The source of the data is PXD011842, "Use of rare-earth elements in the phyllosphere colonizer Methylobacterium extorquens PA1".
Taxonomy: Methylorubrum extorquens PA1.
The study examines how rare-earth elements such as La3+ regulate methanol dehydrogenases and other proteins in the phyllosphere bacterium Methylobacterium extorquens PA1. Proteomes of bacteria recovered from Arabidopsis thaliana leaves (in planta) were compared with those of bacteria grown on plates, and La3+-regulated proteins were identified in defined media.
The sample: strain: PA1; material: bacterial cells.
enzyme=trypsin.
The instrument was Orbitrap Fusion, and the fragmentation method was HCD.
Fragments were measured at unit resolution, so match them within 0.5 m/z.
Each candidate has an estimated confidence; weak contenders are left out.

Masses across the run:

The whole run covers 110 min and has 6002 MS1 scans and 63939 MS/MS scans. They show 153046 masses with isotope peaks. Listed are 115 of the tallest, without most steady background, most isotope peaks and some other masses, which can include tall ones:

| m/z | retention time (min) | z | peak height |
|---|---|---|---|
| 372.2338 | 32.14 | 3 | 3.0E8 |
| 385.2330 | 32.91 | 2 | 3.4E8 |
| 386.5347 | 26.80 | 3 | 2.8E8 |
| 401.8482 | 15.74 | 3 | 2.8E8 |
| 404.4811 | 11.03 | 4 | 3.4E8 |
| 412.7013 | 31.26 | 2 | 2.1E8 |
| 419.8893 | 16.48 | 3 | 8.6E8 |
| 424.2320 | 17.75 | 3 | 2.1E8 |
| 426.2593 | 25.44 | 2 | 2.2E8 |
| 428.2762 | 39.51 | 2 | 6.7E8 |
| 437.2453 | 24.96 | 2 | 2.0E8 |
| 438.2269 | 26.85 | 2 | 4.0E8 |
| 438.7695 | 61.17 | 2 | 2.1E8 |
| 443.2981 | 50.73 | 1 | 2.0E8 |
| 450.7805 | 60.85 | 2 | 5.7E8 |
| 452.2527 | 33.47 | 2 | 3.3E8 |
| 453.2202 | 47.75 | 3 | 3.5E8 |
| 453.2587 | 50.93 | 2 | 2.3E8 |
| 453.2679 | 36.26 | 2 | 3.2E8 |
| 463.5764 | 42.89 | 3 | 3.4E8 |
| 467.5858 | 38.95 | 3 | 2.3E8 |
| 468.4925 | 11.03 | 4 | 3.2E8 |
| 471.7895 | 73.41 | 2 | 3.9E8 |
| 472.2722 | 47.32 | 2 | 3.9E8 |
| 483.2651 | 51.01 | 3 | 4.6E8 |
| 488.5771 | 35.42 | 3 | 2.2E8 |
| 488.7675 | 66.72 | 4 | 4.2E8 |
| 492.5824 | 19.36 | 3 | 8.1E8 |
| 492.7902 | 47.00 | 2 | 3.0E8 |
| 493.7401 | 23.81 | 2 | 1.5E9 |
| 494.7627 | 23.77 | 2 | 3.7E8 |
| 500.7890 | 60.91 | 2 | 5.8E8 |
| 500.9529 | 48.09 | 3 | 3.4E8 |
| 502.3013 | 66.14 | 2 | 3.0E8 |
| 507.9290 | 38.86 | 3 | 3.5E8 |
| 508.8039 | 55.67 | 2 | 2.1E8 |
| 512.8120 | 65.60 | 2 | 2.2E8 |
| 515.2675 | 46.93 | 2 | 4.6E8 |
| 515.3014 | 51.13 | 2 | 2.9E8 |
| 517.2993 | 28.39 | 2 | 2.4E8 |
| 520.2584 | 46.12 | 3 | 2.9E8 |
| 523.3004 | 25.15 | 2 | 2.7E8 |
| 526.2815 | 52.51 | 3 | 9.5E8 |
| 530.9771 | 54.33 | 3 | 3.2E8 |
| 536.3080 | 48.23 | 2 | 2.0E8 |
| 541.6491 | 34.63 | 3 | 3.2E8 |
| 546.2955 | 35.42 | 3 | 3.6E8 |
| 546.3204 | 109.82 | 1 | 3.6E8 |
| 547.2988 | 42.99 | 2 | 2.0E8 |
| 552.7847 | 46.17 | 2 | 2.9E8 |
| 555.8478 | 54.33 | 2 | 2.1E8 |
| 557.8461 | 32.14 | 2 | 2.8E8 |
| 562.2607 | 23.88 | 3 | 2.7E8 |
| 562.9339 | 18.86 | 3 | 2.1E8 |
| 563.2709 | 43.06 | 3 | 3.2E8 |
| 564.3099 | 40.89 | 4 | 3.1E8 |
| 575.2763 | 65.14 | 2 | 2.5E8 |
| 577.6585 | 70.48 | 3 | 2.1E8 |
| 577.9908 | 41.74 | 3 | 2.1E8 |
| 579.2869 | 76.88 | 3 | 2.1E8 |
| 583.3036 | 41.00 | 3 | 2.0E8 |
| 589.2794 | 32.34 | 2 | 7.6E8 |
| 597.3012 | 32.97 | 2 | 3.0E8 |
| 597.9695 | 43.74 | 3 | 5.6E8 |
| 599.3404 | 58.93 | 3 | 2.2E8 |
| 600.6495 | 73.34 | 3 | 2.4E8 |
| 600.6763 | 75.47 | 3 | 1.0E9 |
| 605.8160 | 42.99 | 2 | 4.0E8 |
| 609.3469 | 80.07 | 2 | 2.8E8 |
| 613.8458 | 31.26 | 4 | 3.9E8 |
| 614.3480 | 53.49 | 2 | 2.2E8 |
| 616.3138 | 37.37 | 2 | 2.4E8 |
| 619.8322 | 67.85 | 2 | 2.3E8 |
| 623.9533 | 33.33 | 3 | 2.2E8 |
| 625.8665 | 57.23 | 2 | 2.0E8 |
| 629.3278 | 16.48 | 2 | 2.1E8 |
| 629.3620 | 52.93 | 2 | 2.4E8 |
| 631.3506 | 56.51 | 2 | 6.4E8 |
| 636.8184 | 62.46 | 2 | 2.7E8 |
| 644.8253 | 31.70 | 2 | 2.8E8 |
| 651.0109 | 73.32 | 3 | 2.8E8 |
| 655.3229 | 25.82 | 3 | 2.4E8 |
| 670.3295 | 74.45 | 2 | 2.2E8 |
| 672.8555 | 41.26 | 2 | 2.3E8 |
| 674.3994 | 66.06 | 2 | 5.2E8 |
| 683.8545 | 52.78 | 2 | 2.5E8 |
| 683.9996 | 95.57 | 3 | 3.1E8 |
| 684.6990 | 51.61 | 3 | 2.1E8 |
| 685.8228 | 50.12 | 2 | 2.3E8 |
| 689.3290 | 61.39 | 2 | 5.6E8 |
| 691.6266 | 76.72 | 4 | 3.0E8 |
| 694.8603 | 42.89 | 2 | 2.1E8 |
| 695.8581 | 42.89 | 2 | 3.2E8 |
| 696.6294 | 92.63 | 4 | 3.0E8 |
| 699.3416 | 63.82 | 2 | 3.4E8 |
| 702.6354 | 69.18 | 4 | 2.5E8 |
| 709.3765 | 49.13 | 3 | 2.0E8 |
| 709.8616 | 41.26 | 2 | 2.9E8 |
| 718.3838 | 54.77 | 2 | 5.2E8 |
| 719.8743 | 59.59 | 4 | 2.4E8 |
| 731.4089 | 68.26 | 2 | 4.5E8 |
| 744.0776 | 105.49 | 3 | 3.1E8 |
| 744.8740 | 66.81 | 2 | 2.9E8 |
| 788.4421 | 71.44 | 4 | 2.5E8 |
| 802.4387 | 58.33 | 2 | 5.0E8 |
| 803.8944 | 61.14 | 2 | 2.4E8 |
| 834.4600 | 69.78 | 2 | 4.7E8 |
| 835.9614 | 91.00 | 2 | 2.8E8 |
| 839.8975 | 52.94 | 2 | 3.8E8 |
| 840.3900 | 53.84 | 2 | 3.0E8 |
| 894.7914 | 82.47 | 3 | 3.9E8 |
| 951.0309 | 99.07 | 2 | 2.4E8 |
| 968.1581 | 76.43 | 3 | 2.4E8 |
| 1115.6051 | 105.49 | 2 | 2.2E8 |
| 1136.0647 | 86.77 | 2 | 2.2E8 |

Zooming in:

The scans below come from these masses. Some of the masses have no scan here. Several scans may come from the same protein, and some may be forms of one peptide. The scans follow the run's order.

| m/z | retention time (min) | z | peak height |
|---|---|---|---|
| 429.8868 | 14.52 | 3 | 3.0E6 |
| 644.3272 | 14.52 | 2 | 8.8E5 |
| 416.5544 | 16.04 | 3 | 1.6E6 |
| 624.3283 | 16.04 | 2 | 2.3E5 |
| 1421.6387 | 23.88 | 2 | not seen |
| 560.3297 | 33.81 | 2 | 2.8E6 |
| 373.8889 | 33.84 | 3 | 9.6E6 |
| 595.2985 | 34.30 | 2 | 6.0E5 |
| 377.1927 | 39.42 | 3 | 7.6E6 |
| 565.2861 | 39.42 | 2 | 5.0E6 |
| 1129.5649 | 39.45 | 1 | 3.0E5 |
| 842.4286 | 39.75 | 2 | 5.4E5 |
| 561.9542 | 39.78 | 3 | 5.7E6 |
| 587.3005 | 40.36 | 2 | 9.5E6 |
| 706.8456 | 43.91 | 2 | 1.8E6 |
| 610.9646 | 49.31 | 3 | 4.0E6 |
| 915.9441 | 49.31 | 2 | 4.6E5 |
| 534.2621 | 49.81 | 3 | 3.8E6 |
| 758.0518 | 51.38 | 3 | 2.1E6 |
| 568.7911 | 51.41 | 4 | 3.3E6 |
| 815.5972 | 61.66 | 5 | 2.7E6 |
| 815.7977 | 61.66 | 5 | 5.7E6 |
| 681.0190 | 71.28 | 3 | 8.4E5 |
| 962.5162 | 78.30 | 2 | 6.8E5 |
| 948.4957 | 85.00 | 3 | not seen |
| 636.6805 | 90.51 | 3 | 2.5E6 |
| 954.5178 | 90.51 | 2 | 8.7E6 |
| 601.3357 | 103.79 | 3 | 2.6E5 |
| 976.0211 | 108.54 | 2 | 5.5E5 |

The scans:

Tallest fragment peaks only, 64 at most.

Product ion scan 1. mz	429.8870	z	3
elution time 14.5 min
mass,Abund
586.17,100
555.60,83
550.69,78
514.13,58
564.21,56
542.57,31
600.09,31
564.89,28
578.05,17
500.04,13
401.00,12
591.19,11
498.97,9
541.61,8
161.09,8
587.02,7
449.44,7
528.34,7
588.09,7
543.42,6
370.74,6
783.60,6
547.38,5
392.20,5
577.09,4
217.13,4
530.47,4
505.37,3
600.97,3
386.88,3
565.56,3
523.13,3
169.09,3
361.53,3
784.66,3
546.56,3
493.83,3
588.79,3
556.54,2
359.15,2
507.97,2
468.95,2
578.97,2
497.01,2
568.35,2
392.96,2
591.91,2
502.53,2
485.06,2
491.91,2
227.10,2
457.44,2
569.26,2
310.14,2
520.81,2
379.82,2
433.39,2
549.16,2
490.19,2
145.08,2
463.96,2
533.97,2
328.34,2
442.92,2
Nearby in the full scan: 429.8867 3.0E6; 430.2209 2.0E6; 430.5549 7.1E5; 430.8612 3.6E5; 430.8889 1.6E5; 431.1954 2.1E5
Assignments:
- y2, 161.09
- a2, 217.13
- b6(2+), 401.00
- b7(2+), 449.44
- b8(2+), 514.13
- b4, 530.47
- b9(2+), 564.21
- b10-H2O(2+) or b10-NH3(2+), 591.19
- b10(2+), 600.09
Rank 1: LMRENRPETAA (confident, 98%)
Source protein: Carbamoyl phosphate synthase small chain (carA, A0A1S1P4T0, Methylorubrum extorquens)

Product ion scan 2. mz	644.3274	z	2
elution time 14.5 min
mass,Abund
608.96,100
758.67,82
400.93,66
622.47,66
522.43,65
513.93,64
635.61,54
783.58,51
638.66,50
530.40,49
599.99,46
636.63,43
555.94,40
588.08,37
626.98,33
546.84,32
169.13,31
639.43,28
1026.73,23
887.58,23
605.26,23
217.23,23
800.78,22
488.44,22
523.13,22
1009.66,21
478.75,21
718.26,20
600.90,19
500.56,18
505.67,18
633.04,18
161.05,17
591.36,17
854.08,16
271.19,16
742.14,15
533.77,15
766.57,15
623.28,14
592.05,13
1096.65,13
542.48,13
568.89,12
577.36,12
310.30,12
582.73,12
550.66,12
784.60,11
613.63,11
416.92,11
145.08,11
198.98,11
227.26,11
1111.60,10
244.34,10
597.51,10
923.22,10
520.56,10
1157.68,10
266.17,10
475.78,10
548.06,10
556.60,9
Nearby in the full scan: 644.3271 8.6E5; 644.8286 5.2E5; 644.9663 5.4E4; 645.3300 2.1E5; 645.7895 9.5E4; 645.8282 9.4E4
Same neutral mass as scan 1, in a different charge state and at about the same time. Recurring here: that scan's b4, b6(2+), b10(2+) and y2.
Assignments:
- y2, 161.05
- a2, 217.23
- b2-H2O, 227.26
- y3-H2O, 244.34
- b6(2+), 400.93
- y5, 488.44
- y9(2+), 522.43
- b4, 530.40
- y10(2+), 588.08
- b10(2+), 599.99
- prec-H2O(2+), 635.61
- y7, 758.67
- b6, 800.78
- y8, 887.58
- b8-NH3, 1009.66
- b8, 1026.73
- y10-NH3, 1157.68
Rank 1: LMRENRPETAA (confident, 98%)
Source protein: Carbamoyl phosphate synthase small chain (carA, A0A1S1P4T0, Methylorubrum extorquens)

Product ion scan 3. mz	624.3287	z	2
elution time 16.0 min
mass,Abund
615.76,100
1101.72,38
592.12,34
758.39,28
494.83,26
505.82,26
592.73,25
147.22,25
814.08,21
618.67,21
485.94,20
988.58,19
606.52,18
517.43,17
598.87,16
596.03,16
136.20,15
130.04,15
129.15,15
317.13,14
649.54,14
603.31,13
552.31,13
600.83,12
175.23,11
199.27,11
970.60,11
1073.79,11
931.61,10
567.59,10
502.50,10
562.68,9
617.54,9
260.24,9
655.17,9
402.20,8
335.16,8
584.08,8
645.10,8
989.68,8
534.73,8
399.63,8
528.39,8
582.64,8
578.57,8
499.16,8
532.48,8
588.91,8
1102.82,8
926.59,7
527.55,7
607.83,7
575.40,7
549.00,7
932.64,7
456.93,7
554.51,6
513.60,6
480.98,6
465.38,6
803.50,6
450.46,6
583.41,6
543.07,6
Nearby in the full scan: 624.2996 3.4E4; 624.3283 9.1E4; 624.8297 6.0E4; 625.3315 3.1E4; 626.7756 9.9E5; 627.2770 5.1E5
Assignments:
- y1-H2O, 129.15
- imm(Y), 136.20
- y1, 147.22
- y2 or b3-H2O, 260.24
- b4-H2O or y3, 317.13
- b4, 335.16
- y10(2+) or b11-H2O(2+), 485.94
- y5, 502.50
- y11(2+), 567.59
- b6, 578.57
- y12(2+), 596.03
- prec-H2O(2+), 615.76
- b7, 649.54
- b9, 803.50
- b10, 931.61
- b10 M+1, 932.64
- y10, 970.60
- b11, 988.58
- b11 M+1, 989.68
- b12, 1101.72
- b12 M+1, 1102.82
Rank 1: GGYGSRAPGQGLK (confident, 99%)
Source protein: Carbamoyl phosphate synthase small chain (carA, A0A1S1P4T0, Methylorubrum extorquens)

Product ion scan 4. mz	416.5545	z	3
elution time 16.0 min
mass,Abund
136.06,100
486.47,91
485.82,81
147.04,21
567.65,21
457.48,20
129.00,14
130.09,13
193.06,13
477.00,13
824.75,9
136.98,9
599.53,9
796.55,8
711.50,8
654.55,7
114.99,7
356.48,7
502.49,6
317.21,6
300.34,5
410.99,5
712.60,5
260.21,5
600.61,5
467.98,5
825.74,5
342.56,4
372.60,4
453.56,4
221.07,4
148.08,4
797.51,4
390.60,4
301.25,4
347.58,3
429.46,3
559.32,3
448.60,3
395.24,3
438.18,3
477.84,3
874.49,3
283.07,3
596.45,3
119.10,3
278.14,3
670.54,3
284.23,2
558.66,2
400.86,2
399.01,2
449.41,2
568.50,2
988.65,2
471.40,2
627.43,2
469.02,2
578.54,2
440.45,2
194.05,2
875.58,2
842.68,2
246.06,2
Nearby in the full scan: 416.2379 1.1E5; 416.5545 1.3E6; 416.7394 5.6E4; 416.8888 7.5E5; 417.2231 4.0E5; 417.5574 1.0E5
The same neutral mass as scan 3, at another charge and at about the same time. The peaks in common include scan 3's b11, y1 and y11(2+).
Assignments:
- b2, 114.99
- y1-H2O, 129.00
- imm(Y), 136.06
- y1, 147.04
- y2, 260.21
- b3, 278.14
- y9(2+) or b10-H2O(2+), 457.48
- y10-H2O(2+), 477.00
- y10(2+), 485.82
- y11(2+), 567.65
- y6, 599.53
- y7, 670.54
- b11, 988.65
Rank 1: GGYGSRAPGQGLK (confident, 99%)
Source protein: Carbamoyl phosphate synthase small chain (carA, A0A1S1P4T0, Methylorubrum extorquens)

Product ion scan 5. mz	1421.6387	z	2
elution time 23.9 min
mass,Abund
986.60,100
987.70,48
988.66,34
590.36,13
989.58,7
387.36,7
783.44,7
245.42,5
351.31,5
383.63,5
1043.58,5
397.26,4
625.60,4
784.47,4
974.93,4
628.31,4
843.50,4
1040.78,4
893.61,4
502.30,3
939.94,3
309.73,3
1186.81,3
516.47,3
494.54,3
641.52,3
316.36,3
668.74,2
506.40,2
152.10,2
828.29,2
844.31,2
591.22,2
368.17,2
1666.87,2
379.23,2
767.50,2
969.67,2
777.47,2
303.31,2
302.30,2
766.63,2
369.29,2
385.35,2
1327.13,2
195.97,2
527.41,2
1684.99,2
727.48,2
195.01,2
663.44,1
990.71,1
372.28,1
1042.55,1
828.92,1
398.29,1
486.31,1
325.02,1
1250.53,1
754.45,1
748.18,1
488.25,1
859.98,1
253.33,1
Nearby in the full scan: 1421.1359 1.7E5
Assignments: no ion series assigned
Rank 1: no confident match

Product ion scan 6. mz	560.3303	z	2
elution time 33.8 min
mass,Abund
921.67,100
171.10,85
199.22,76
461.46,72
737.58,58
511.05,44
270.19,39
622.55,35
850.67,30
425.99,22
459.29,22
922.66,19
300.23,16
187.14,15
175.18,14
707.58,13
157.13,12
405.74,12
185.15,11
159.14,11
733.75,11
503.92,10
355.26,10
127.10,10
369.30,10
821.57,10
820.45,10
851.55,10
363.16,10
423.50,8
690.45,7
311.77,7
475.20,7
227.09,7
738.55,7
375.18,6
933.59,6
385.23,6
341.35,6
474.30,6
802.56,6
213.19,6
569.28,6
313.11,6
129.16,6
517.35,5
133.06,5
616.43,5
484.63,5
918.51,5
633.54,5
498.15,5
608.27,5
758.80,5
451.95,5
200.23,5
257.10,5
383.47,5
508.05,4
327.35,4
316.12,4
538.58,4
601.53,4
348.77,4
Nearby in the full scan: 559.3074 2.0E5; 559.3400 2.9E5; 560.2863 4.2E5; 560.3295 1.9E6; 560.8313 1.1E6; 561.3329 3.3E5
Assignments:
- y1-H2O, 157.13
- a2, 171.10
- y1, 175.18
- b2, 199.22
- b3, 270.19
- y5(2+), 311.77
- a4, 355.26
- y6(2+), 369.30
- b4, 383.47
- y7(2+), 425.99
- y4, 459.29
- y8(2+), 461.46
- y9(2+), 511.05
- y5, 622.55
- a7, 690.45
- y6, 737.58
- y6 M+1, 738.55
- y7, 850.67
- y7 M+1, 851.55
- y8, 921.67
- y8 M+1, 922.66
Rank 1: VVAIDYGVKR (confident, 99%)
Source protein: Carbamoyl phosphate synthase small chain (carA, A0A1S1P4T0, Methylorubrum extorquens)

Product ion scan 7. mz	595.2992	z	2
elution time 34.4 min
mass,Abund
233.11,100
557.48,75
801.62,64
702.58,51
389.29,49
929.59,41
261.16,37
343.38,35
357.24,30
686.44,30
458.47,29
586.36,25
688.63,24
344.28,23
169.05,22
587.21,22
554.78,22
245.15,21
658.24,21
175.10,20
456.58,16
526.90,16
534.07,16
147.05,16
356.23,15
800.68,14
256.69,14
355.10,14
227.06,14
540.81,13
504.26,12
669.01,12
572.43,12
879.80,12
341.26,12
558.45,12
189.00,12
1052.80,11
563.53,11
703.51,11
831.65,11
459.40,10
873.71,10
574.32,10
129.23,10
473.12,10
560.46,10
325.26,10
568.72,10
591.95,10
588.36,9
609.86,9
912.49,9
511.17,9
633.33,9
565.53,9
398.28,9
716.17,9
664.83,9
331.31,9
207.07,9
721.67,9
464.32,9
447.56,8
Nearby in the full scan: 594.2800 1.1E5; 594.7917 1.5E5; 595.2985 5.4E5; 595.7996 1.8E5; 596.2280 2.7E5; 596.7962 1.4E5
Assignments:
- y1, 175.10
- a2, 233.11
- b2, 261.16
- b3 or y3, 389.29
- b4, 504.26
- y5, 557.48
- y5 M+1, 558.45
- prec-H2O(2+), 586.36
- b5, 633.33
- y6, 686.44
- y7, 801.62
- y8-NH3, 912.49
- y8, 929.59
Rank 1: M[Oxidation]LQDEPATLR (confident, 99%)
Source protein: Carbamoyl phosphate synthase small chain (carA, A0A1S1P4T0, Methylorubrum extorquens)

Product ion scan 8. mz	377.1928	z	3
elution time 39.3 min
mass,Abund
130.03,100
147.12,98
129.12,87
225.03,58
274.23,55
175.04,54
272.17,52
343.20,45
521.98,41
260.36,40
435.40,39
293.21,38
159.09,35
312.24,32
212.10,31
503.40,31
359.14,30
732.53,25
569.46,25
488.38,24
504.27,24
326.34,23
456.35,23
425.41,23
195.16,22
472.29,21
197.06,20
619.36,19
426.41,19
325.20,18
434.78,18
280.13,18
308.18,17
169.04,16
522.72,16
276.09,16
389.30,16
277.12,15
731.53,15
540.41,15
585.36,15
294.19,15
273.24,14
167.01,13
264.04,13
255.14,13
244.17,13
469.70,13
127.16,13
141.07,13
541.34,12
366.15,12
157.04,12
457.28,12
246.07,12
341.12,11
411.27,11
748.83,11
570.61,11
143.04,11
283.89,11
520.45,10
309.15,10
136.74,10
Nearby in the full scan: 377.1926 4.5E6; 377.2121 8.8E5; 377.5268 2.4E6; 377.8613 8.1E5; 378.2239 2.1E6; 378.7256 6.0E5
Assignments:
- y1-H2O, 129.12
- y1, 147.12
- imm(W), 159.09
- b2, 175.04
- b3-H2O, 244.17
- y2, 260.36
- y7(2+), 434.78
- y4, 503.40
- y9(2+), 521.98
- y6, 731.53
Rank 1: SSSHLDGWLK (confident, 99%)
Source protein: Carbamoyl phosphate synthase small chain (carA, A0A1S1P4T0, Methylorubrum extorquens)

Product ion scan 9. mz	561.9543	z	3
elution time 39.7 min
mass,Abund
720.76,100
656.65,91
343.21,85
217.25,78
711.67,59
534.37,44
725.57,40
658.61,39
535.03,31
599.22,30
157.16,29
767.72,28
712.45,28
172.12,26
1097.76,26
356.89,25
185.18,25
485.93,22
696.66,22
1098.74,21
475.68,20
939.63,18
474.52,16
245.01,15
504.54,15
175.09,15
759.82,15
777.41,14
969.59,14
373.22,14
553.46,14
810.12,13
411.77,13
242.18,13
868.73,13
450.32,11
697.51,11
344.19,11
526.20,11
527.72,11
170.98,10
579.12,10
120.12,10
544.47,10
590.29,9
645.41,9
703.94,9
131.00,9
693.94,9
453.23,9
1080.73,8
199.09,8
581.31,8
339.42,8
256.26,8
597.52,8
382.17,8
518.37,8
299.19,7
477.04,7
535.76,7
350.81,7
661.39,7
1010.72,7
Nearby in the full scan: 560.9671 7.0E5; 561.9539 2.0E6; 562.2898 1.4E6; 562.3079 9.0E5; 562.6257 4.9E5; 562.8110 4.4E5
Assignments:
- y1-H2O, 157.16
- y3(2+), 172.12
- y1, 175.09
- a2, 217.25
- b2, 245.01
- y3, 343.21
- y10(3+), 356.89
- b3, 373.22
- y8(2+), 450.32
- y9-H2O(2+), 477.04
- y9(2+), 485.93
- y14(3+), 518.37
- y10(2+), 534.37
- y11(2+) or b5-H2O, 599.22
- y12(2+), 656.65
- y13(2+), 720.76
Rank 1: MLQDEPATLRADPAR (confident, 99%)
Source protein: Carbamoyl phosphate synthase small chain (carA, A0A1S1P4T0, Methylorubrum extorquens)

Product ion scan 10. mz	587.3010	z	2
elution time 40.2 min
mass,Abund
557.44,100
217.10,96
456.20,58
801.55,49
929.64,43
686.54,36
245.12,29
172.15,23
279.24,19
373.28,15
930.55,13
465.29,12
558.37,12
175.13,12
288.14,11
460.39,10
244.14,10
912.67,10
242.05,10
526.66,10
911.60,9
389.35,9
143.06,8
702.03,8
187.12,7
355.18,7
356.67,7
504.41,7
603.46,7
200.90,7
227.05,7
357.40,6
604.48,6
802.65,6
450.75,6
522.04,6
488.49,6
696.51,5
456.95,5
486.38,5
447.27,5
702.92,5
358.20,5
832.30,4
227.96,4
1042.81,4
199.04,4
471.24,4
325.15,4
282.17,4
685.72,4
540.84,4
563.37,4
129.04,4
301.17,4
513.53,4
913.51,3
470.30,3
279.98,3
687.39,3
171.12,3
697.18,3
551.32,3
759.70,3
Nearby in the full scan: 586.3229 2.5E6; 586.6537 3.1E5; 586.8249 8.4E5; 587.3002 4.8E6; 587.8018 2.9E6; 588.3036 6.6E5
Relative to scan 7, this peptide measures about 16.00 Da lighter. Recurring here: that scan's y1, y5, y6, y7 and y8. Moved by the same mass: that scan's b2 to 245.12, b4 to 488.49.
Assignments:
- y1, 175.13
- a2, 217.10
- b2, 245.12
- y5(2+), 279.24
- y2, 288.14
- b3-H2O, 355.18
- b3, 373.28
- y3, 389.35
- y4, 460.39
- y8(2+), 465.29
- b4-H2O, 470.30
- b4-NH3, 471.24
- b4, 488.49
- y9(2+), 522.04
- y5, 557.44
- y5 M+1, 558.37
- y6, 686.54
- y6 M+1, 687.39
- b6-H2O, 696.51
- y7, 801.55
- y7 M+1, 802.65
- y8-H2O, 911.60
- y8-NH3, 912.67
- y8-NH3 M+1, 913.51
- y8, 929.64
- y8 M+1, 930.55
- y9, 1042.81
Rank 1: MLQDEPATLR (confident, 99%)
Source protein: Carbamoyl phosphate synthase small chain (carA, A0A1S1P4T0, Methylorubrum extorquens)

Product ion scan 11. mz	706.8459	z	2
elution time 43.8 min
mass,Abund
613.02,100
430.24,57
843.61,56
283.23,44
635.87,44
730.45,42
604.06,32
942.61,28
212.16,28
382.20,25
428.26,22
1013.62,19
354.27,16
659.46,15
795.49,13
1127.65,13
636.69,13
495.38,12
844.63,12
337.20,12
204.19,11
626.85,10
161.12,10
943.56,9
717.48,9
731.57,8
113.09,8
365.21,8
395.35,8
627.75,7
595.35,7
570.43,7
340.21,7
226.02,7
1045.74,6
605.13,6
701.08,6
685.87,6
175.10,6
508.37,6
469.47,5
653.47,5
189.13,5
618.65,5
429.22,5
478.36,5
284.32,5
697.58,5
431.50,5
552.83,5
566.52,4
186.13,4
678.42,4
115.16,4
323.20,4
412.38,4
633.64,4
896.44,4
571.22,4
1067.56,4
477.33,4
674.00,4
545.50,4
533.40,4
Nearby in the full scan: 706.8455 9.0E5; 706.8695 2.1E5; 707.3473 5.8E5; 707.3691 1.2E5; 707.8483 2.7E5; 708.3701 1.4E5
Assignments:
- a2, 161.12
- y2-H2O, 186.13
- b2, 189.13
- y2, 204.19
- b4-H2O, 382.20
- y4-H2O, 412.38
- y4, 430.24
- b6, 570.43
- y12-H2O(2+), 604.06
- y12(2+), 613.02
- y6, 659.46
- y13(2+), 678.42
- y7, 730.45
- y7 M+1, 731.57
- y8, 843.61
- y8 M+1, 844.63
- y9, 942.61
- y9 M+1, 943.56
- y10, 1013.62
- y11, 1127.65
Rank 1: GMPNAVIANDPEGK (confident, 99%)
Source protein: Carbamoyl phosphate synthase small chain (carA, A0A1S1P4T0, Methylorubrum extorquens)

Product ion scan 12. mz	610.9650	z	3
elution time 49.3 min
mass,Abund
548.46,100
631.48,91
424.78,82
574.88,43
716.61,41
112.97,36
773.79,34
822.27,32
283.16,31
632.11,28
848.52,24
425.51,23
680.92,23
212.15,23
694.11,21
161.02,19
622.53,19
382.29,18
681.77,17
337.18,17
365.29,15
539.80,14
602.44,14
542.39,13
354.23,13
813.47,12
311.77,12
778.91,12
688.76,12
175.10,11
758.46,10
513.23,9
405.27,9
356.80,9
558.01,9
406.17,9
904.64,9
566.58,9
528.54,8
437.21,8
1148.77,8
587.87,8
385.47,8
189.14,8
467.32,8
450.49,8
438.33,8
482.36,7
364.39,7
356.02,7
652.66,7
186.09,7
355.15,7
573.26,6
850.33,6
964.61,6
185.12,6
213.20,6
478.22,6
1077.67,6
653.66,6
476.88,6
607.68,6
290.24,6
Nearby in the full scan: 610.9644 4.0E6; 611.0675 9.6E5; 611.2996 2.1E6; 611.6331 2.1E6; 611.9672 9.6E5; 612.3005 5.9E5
Compared with scan 11, this peptide measures about 418.20 Da heavier. The peaks in common include that scan's b2. Moved by the same mass, divided by the ion's charge: scan 11's y4 to 848.52 (y7 here), y6 to 1077.67 (y9 here), y7 to 1148.77 (y10 here), y12(2+) to 822.27 (y15(2+) here).
Assignments:
- a2, 161.02
- y1, 175.10
- b2, 189.14
- y4(2+), 283.16
- y2, 290.24
- y5(2+), 311.77
- b4-H2O, 382.29
- y7(2+), 424.78
- y3, 437.21
- y13(3+), 478.22
- y8(2+), 482.36
- y15(3+), 548.46
- y10(2+), 574.88
- y5 or y11-H2O(2+), 622.53
- y11(2+), 631.48
- y12(2+), 680.92
- b14-H2O(2+), 688.76
- y13(2+), 716.61
- y14(2+), 773.79
- y15(2+), 822.27
- y7, 848.52
- b9-H2O, 850.33
- y9, 1077.67
- y10, 1148.77
Rank 1: GMPNAVIANDPEGKFDR (confident, 99%)
Source protein: Carbamoyl phosphate synthase small chain (carA, A0A1S1P4T0, Methylorubrum extorquens)

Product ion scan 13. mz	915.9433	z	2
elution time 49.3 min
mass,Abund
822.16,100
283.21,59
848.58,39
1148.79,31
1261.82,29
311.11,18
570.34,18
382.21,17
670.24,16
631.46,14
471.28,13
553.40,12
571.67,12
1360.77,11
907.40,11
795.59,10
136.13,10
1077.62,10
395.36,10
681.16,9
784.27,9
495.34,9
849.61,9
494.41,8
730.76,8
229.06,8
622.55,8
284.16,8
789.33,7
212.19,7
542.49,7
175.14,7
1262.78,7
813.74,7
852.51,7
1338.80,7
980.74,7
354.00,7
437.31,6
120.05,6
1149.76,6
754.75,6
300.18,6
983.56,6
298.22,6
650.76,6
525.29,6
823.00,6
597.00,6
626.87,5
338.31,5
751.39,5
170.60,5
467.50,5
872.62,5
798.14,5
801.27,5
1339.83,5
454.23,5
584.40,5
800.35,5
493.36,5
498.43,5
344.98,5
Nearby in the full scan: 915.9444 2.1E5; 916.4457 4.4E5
The same neutral mass as scan 12, in a different charge state and at about the same time. Shared peaks include that scan's y1, y3, y7, y9, y10, y11(2+), y12(2+) and y15(2+).
Assignments:
- imm(F), 120.05
- y1, 175.14
- b4-H2O, 382.21
- y3, 437.31
- b5-NH3, 454.23
- b5, 471.28
- a6, 542.49
- b6-NH3, 553.40
- b6, 570.34
- y11(2+), 631.46
- y12(2+), 681.16
- y6, 751.39
- y15(2+), 822.16
- y7, 848.58
- y7 M+1, 849.61
- b10, 983.56
- y9, 1077.62
- y10, 1148.79
- y10 M+1, 1149.76
- y11, 1261.82
- y11 M+1, 1262.78
- y12, 1360.77
Rank 1: GMPNAVIANDPEGKFDR (confident, 99%)
Source protein: Carbamoyl phosphate synthase small chain (carA, A0A1S1P4T0, Methylorubrum extorquens)

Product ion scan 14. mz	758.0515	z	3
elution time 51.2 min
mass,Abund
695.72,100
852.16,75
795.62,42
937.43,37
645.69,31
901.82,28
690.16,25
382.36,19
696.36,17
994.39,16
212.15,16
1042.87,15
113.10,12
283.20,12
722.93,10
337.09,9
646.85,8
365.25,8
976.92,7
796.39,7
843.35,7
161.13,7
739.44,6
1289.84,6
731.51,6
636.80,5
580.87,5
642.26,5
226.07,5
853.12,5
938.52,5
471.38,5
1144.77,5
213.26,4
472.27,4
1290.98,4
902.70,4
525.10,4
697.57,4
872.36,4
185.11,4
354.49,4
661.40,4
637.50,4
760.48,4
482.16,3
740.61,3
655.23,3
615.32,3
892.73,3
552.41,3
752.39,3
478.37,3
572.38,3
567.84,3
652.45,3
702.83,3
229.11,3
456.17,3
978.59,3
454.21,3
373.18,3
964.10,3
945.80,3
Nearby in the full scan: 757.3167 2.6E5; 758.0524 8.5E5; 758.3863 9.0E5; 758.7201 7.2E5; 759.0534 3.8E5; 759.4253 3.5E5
Relative to scan 12, the neutral mass is about 441.26 Da heavier. Moved by the same mass, divided by the ion's charge: that scan's y2 to 731.51 (y6 here), y7 to 1289.84 (y11 here), y7(2+) to 645.69 (y11(2+) here), y8(2+) to 702.83 (y12(2+) here), y10(2+) to 795.62 (y14(2+) here).
Assignments:
- a2, 161.13
- b5-NH3, 454.21
- b5, 471.38
- y11(2+), 645.69
- y19(3+), 695.72
- y12(2+), 702.83
- y6, 731.51
- y14(2+), 795.62
- y15(2+), 852.16
- y16(2+), 901.82
- y17(2+), 937.43
- y18(2+), 994.39
- y19(2+), 1042.87
- y11, 1289.84
- y11 M+1, 1290.98
Rank 1: GMPNAVIANDPEGKFDREALK (confident, 99%)
Source protein: Carbamoyl phosphate synthase small chain (carA, A0A1S1P4T0, Methylorubrum extorquens)

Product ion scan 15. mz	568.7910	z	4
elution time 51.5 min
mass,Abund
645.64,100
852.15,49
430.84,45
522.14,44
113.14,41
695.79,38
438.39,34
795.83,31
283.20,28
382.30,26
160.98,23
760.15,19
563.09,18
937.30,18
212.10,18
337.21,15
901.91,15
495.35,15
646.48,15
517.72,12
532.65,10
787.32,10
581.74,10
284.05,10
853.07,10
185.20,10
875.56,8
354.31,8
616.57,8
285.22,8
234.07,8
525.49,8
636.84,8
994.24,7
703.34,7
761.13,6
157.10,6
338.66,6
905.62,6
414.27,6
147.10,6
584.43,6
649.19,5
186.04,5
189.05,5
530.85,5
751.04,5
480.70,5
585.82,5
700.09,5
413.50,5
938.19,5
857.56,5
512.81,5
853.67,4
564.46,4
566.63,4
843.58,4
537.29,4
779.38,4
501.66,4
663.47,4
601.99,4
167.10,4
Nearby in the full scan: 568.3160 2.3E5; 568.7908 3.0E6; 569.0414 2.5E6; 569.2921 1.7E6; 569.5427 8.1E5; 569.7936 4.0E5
The same neutral mass as scan 14, at another charge and at about the same time. The peaks in common include that scan's y11(2+), y14(2+), y15(2+), y16(2+), y17(2+), y18(2+) and y19(3+).
Assignments:
- y1, 147.10
- a2, 160.98
- b2, 189.05
- b4-H2O, 382.30
- y11(3+), 430.84
- y5, 616.57
- y11(2+), 645.64
- y19(3+), 695.79
- y13(2+), 760.15
- y14(2+), 795.83
- y15(2+), 852.15
- y16(2+), 901.91
- y17(2+), 937.30
- y18(2+), 994.24
Rank 1: GMPNAVIANDPEGKFDREALK (confident, 99%)
Source protein: Carbamoyl phosphate synthase small chain (carA, A0A1S1P4T0, Methylorubrum extorquens)

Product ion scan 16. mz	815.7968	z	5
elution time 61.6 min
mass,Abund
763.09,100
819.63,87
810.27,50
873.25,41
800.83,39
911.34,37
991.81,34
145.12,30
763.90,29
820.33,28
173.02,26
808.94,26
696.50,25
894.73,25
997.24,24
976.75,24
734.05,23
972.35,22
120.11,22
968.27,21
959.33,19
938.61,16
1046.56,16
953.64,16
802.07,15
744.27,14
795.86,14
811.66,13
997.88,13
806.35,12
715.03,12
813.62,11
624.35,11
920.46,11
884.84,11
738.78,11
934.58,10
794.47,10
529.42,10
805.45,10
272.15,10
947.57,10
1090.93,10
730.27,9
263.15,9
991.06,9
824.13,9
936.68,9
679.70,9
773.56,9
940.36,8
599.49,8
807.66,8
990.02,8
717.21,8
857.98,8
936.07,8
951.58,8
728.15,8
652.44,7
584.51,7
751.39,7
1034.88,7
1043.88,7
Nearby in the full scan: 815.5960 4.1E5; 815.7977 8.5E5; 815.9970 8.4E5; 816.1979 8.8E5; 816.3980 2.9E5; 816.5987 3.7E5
Assignments:
- imm(F), 120.11
- a2, 145.12
- b2, 173.02
- y2 or b3, 272.15
- y6, 584.51
- y21(3+), 763.09
- y14(2+), 773.56
- y22(3+) or b15-H2O(2+), 800.83
- y15(2+), 808.94
- y8, 810.27
- y23(3+), 819.63
- b23(3+), 820.33
- y24(3+), 873.25
- b9-H2O, 920.46
- b18(2+) or b9, 938.61
- y9, 947.57
- y19(2+), 1043.88
Rank 1: TAVETHVSLFDGSNC[Carbamidomethyl]GLSLTDRPAFSVQHHPEASPGPR as its M+1 isotope (leaning, 75%) or TAVETHVSLFDGSNC[Carbamidomethyl]GLSLTDRPAFSVQ[Deamidated]HHPEASPGPR (doubtful, 5%)
Source protein: Carbamoyl phosphate synthase small chain (carA, A0A1S1P4T0, Methylorubrum extorquens)

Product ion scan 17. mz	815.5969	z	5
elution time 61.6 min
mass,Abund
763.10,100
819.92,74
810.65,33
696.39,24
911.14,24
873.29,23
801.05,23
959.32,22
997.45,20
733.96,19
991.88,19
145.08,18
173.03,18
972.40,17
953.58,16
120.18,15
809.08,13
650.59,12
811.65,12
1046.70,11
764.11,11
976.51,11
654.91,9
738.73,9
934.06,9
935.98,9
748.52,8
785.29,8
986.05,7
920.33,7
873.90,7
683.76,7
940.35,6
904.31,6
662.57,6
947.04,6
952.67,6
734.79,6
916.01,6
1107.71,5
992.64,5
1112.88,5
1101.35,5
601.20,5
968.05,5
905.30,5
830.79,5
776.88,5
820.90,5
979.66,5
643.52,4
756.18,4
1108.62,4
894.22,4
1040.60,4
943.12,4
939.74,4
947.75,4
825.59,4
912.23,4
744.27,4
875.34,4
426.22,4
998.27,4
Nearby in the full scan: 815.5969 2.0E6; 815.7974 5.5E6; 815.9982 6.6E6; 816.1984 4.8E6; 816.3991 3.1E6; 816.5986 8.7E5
Assignments:
- imm(F), 120.18
- b2, 173.03
- b11(2+), 601.20
- y19(3+) or y7-NH3, 696.39
- y20(3+), 733.96
- b7, 738.73
- y21(3+), 763.10
- y15(2+), 809.08
- y8, 810.65
- y8 M+1, 811.65
- y23(3+), 819.92
- b8, 825.59
- y25(3+), 911.14
- y9, 947.75
- y28(3+), 997.45
Rank 1: TAVETHVSLFDGSNC[Carbamidomethyl]GLSLTDRPAFSVQHHPEASPGPR (leaning, 80%)
Source protein: Carbamoyl phosphate synthase small chain (carA, A0A1S1P4T0, Methylorubrum extorquens), if the peptide is right

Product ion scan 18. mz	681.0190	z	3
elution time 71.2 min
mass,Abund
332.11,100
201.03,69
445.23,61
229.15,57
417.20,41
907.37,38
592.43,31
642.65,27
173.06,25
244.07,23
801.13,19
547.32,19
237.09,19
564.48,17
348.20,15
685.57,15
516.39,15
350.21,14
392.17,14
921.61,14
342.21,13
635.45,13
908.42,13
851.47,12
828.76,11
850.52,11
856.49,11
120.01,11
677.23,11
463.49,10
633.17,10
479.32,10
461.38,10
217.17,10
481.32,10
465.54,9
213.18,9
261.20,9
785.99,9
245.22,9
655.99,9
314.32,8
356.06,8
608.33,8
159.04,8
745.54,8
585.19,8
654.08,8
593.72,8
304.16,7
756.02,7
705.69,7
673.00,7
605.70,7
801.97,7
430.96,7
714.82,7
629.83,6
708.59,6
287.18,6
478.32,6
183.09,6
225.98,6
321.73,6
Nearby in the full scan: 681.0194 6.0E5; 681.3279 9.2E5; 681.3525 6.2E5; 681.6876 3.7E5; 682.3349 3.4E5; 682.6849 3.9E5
Assignments:
- imm(F), 120.01
- a2, 201.03
- b2, 229.15
- y2, 244.07
- a3, 314.32
- y6(2+), 321.73
- b3, 342.21
- y15(2+), 801.13
- y16(2+), 850.52
- y8, 856.49
- y17(2+), 907.37
Rank 1: VEIVSMNHGFAVDPTSLPK (tentative, 55%)
Source protein: Carbamoyl phosphate synthase small chain (carA, A0A1S1P4T0, Methylorubrum extorquens), if the peptide is right

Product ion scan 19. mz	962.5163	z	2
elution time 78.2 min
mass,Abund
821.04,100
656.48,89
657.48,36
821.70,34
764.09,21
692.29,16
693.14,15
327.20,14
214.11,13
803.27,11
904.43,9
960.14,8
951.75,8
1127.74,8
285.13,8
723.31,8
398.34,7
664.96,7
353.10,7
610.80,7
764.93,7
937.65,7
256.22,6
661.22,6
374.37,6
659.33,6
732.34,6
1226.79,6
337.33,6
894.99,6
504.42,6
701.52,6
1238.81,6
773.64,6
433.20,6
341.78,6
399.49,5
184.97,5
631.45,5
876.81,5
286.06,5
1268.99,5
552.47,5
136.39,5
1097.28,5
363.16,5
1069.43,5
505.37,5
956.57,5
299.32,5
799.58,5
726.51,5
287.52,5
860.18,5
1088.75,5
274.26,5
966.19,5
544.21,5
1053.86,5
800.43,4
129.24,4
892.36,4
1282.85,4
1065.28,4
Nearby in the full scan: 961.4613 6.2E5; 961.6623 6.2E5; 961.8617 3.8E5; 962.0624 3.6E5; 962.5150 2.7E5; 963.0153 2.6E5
Assignments:
- b3, 214.11
- a4, 299.32
- b4, 327.20
- y3, 363.16
- b5, 398.34
- y6, 656.48
- y6 M+1, 657.48
- y14(2+), 764.09
- y15(2+), 799.58
- y12, 1282.85
Rank 1: AAALAPM[Oxidation]EGLDLVPPVTSR (fairly confident, 90%)
Source protein: Carbamoyl phosphate synthase small chain (carA, A0A1S1P4T0, Methylorubrum extorquens)

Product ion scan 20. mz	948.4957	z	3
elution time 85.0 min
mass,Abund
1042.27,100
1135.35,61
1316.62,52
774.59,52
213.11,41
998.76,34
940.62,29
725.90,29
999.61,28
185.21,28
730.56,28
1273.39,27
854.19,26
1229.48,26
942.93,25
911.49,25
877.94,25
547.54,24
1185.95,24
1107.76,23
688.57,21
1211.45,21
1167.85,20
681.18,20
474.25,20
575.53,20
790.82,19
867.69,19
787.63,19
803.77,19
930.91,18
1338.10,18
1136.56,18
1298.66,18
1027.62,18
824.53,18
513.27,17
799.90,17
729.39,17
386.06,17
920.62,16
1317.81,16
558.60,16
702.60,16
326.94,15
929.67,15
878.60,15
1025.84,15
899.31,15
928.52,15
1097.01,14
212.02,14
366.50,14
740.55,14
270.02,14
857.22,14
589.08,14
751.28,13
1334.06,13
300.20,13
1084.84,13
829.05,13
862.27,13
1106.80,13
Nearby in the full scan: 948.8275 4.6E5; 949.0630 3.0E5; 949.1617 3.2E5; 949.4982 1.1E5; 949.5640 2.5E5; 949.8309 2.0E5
Assignments:
- a2, 185.21
- b2, 213.11
- b3, 300.20
- b5, 474.25
- y9(2+), 513.27
- y5 or b6, 575.53
- b14-H2O(2+) or y6, 688.57
- y13(2+), 725.90
- y7, 787.63
- y14(2+), 799.90
- y25(3+), 877.94
- y16(2+), 920.62
- y18(2+), 998.76
- y19(2+), 1042.27
- y20(2+), 1106.80
- y21(2+) or b22(2+), 1135.35
- y22(2+), 1185.95
- y23(2+) or b13-NH3, 1229.48
- y25(2+), 1316.62
Rank 1: LVSSSTGESVGQNFQLLAHTVLSQNAR (confident, 99%)
Source protein: DUF2497 domain-containing protein (KEC54_26845, A0AAX3WGY9, Methylorubrum extorquens)

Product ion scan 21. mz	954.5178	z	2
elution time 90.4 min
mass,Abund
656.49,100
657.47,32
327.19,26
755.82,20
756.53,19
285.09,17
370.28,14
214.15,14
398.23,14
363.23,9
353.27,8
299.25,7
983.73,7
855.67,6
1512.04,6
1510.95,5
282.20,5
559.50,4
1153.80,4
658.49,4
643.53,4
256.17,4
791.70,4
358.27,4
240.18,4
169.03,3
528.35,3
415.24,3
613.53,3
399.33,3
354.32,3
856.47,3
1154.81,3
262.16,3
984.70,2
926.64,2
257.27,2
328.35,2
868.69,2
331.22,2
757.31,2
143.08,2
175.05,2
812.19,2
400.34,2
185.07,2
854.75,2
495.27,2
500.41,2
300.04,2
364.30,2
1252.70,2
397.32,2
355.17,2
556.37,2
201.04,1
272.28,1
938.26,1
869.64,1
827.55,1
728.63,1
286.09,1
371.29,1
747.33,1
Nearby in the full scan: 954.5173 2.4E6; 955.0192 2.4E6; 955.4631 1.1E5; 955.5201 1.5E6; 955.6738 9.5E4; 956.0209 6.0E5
Relative to scan 19, the neutral mass is about 16.00 Da lighter. Shared peaks include that scan's b3, b4, b5, y3 and y6. Shifted by that mass, divided by the ion's charge: scan 19's y15(2+) to 791.70.
Assignments:
- b2, 143.08
- b3, 214.15
- y2, 262.16
- a4, 299.25
- b4, 327.19
- y3, 363.23
- y3 M+1, 364.30
- a5, 370.28
- b5, 398.23
- b5 M+1, 399.33
- y5, 559.50
- y6, 656.49
- y6 M+1, 657.47
- y15(2+), 791.70
- y8, 868.69
- y8 M+1, 869.64
- y9, 983.73
- y9 M+1, 984.70
- y14, 1510.95
Rank 1: AAALAPMEGLDLVPPVTSR (confident, 99%)
Source protein: Carbamoyl phosphate synthase small chain (carA, A0A1S1P4T0, Methylorubrum extorquens)

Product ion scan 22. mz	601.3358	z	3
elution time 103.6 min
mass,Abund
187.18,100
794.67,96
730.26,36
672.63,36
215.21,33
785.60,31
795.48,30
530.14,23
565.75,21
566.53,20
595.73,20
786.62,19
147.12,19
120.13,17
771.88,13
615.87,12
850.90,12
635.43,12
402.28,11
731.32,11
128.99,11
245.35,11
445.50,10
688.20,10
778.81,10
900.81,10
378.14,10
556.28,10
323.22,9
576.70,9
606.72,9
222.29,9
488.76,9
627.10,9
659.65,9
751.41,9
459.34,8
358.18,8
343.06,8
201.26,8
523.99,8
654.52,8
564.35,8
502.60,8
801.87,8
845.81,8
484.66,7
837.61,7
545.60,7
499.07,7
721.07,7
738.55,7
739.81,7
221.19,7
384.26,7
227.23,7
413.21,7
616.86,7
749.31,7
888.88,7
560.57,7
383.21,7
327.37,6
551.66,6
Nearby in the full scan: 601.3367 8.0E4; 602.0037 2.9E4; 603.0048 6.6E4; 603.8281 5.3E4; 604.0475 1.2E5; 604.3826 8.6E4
Assignments:
- y1, 147.12
- a2, 187.18
- b2, 215.21
- y9(3+), 378.14
- b4, 459.34
- y8(2+), 502.60
- y13(3+), 530.14
- prec-H2O(3+), 595.73
- y10(2+), 615.87
- y11(2+), 672.63
- y12-H2O(2+), 721.07
- y12(2+), 730.26
- b13(2+), 771.88
- y13-H2O(2+), 785.60
- y13(2+), 794.67
- y14(2+), 850.90
Rank 1: TLEDLVKDMLRPMLK (confident, 99%)
Source protein: DUF2497 domain-containing protein (KEC54_26845, A0AAX3WGY9, Methylorubrum extorquens)

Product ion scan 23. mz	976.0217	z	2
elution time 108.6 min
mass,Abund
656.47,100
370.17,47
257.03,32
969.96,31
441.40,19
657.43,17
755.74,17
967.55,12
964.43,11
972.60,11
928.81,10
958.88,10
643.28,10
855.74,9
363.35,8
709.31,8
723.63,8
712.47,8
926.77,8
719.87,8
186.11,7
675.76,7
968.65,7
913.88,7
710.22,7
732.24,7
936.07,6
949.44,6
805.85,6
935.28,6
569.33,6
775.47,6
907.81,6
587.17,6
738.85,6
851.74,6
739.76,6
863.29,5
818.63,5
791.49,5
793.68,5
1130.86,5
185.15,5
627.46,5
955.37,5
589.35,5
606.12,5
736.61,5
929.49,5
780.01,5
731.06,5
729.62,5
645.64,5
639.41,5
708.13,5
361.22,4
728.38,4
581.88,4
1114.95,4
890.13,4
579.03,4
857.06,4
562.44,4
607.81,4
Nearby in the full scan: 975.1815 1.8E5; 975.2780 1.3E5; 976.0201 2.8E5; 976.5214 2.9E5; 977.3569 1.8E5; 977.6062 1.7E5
Against scan 21, the neutral mass is about 43.01 Da heavier. Recurring here: scan 21's y3 and y6. Shifted by that mass: that scan's b2 to 186.11, b3 to 257.03, b4 to 370.17, b5 to 441.40.
Assignments:
- b2, 186.11
- b3, 257.03
- y3, 363.35
- b4, 370.17
- b5, 441.40
- y6-NH3, 639.41
- y6, 656.47
- y6 M+1, 657.43
- y7, 755.74
- b9, 855.74
Rank 1: [Carbamyl]-AAALAPMEGLDLVPPVTSR (fairly confident, 90%)
Source protein: Carbamoyl phosphate synthase small chain (carA, A0A1S1P4T0, Methylorubrum extorquens)

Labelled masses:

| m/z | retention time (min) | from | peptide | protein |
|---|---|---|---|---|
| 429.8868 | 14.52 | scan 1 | LMRENRPETAA | carA |
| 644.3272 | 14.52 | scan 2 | LMRENRPETAA | carA |
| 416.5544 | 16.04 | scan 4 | GGYGSRAPGQGLK | carA |
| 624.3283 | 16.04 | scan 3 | GGYGSRAPGQGLK | carA |
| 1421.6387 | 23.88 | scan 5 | not assigned | - |
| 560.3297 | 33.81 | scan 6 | VVAIDYGVKR | carA |
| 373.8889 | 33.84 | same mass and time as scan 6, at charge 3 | VVAIDYGVKR | carA |
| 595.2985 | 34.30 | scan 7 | M[Oxidation]LQDEPATLR | carA |
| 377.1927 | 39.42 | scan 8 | SSSHLDGWLK | carA |
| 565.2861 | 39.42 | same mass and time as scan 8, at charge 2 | SSSHLDGWLK | carA |
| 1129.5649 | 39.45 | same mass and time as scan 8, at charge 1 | SSSHLDGWLK | carA |
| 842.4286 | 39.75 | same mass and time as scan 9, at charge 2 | MLQDEPATLRADPAR | carA |
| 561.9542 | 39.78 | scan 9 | MLQDEPATLRADPAR | carA |
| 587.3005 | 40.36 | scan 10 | MLQDEPATLR | carA |
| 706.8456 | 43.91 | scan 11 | GMPNAVIANDPEGK | carA |
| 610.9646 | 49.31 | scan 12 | GMPNAVIANDPEGKFDR | carA |
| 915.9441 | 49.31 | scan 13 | GMPNAVIANDPEGKFDR | carA |
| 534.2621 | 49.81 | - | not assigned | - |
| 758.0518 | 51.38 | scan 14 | GMPNAVIANDPEGKFDREALK | carA |
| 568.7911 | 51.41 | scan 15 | GMPNAVIANDPEGKFDREALK | carA |
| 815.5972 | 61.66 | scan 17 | TAVETHVSLFDGSNC[Carbamidomethyl]GLSLTDRPAFSVQHHPEASPGPR (uncertain) | carA, if the peptide is right |
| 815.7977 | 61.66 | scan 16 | TAVETHVSLFDGSNC[Carbamidomethyl]GLSLTDRPAFSVQHHPEASPGPR as its M+1 isotope (uncertain) | carA |
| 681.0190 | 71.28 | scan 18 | VEIVSMNHGFAVDPTSLPK (uncertain) | carA, if the peptide is right |
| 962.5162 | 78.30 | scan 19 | AAALAPM[Oxidation]EGLDLVPPVTSR | carA |
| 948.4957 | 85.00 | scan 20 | LVSSSTGESVGQNFQLLAHTVLSQNAR | DUF2497 domain-containing protein (A0AAX3WGY9) |
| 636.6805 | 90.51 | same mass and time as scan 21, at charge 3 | AAALAPMEGLDLVPPVTSR | carA |
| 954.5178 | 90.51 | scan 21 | AAALAPMEGLDLVPPVTSR | carA |
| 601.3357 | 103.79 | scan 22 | TLEDLVKDMLRPMLK | DUF2497 domain-containing protein (A0AAX3WGY9) |
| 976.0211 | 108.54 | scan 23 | [Carbamyl]-AAALAPMEGLDLVPPVTSR | carA |

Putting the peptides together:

- Scans 1, 2, 3, 4, 6, 7, 8, 9, 10, 11, 12, 13, 14, 15, 16, 19, 21 and 23: 11 peptides of Carbamoyl phosphate synthase small chain (carA, A0A1S1P4T0, Methylorubrum extorquens). These scans cover residues 1-15, 126-135, 158-178, 181-199, 213-235, 357-394 and 406-416 of its 416 residues. Scans 17 and 18 may belong here too.
- Scans 20 and 22: 2 peptides of DUF2497 domain-containing protein (KEC54_26845, A0AAX3WGY9, Methylorubrum extorquens). These scans cover residues 131-172 of its 198 residues.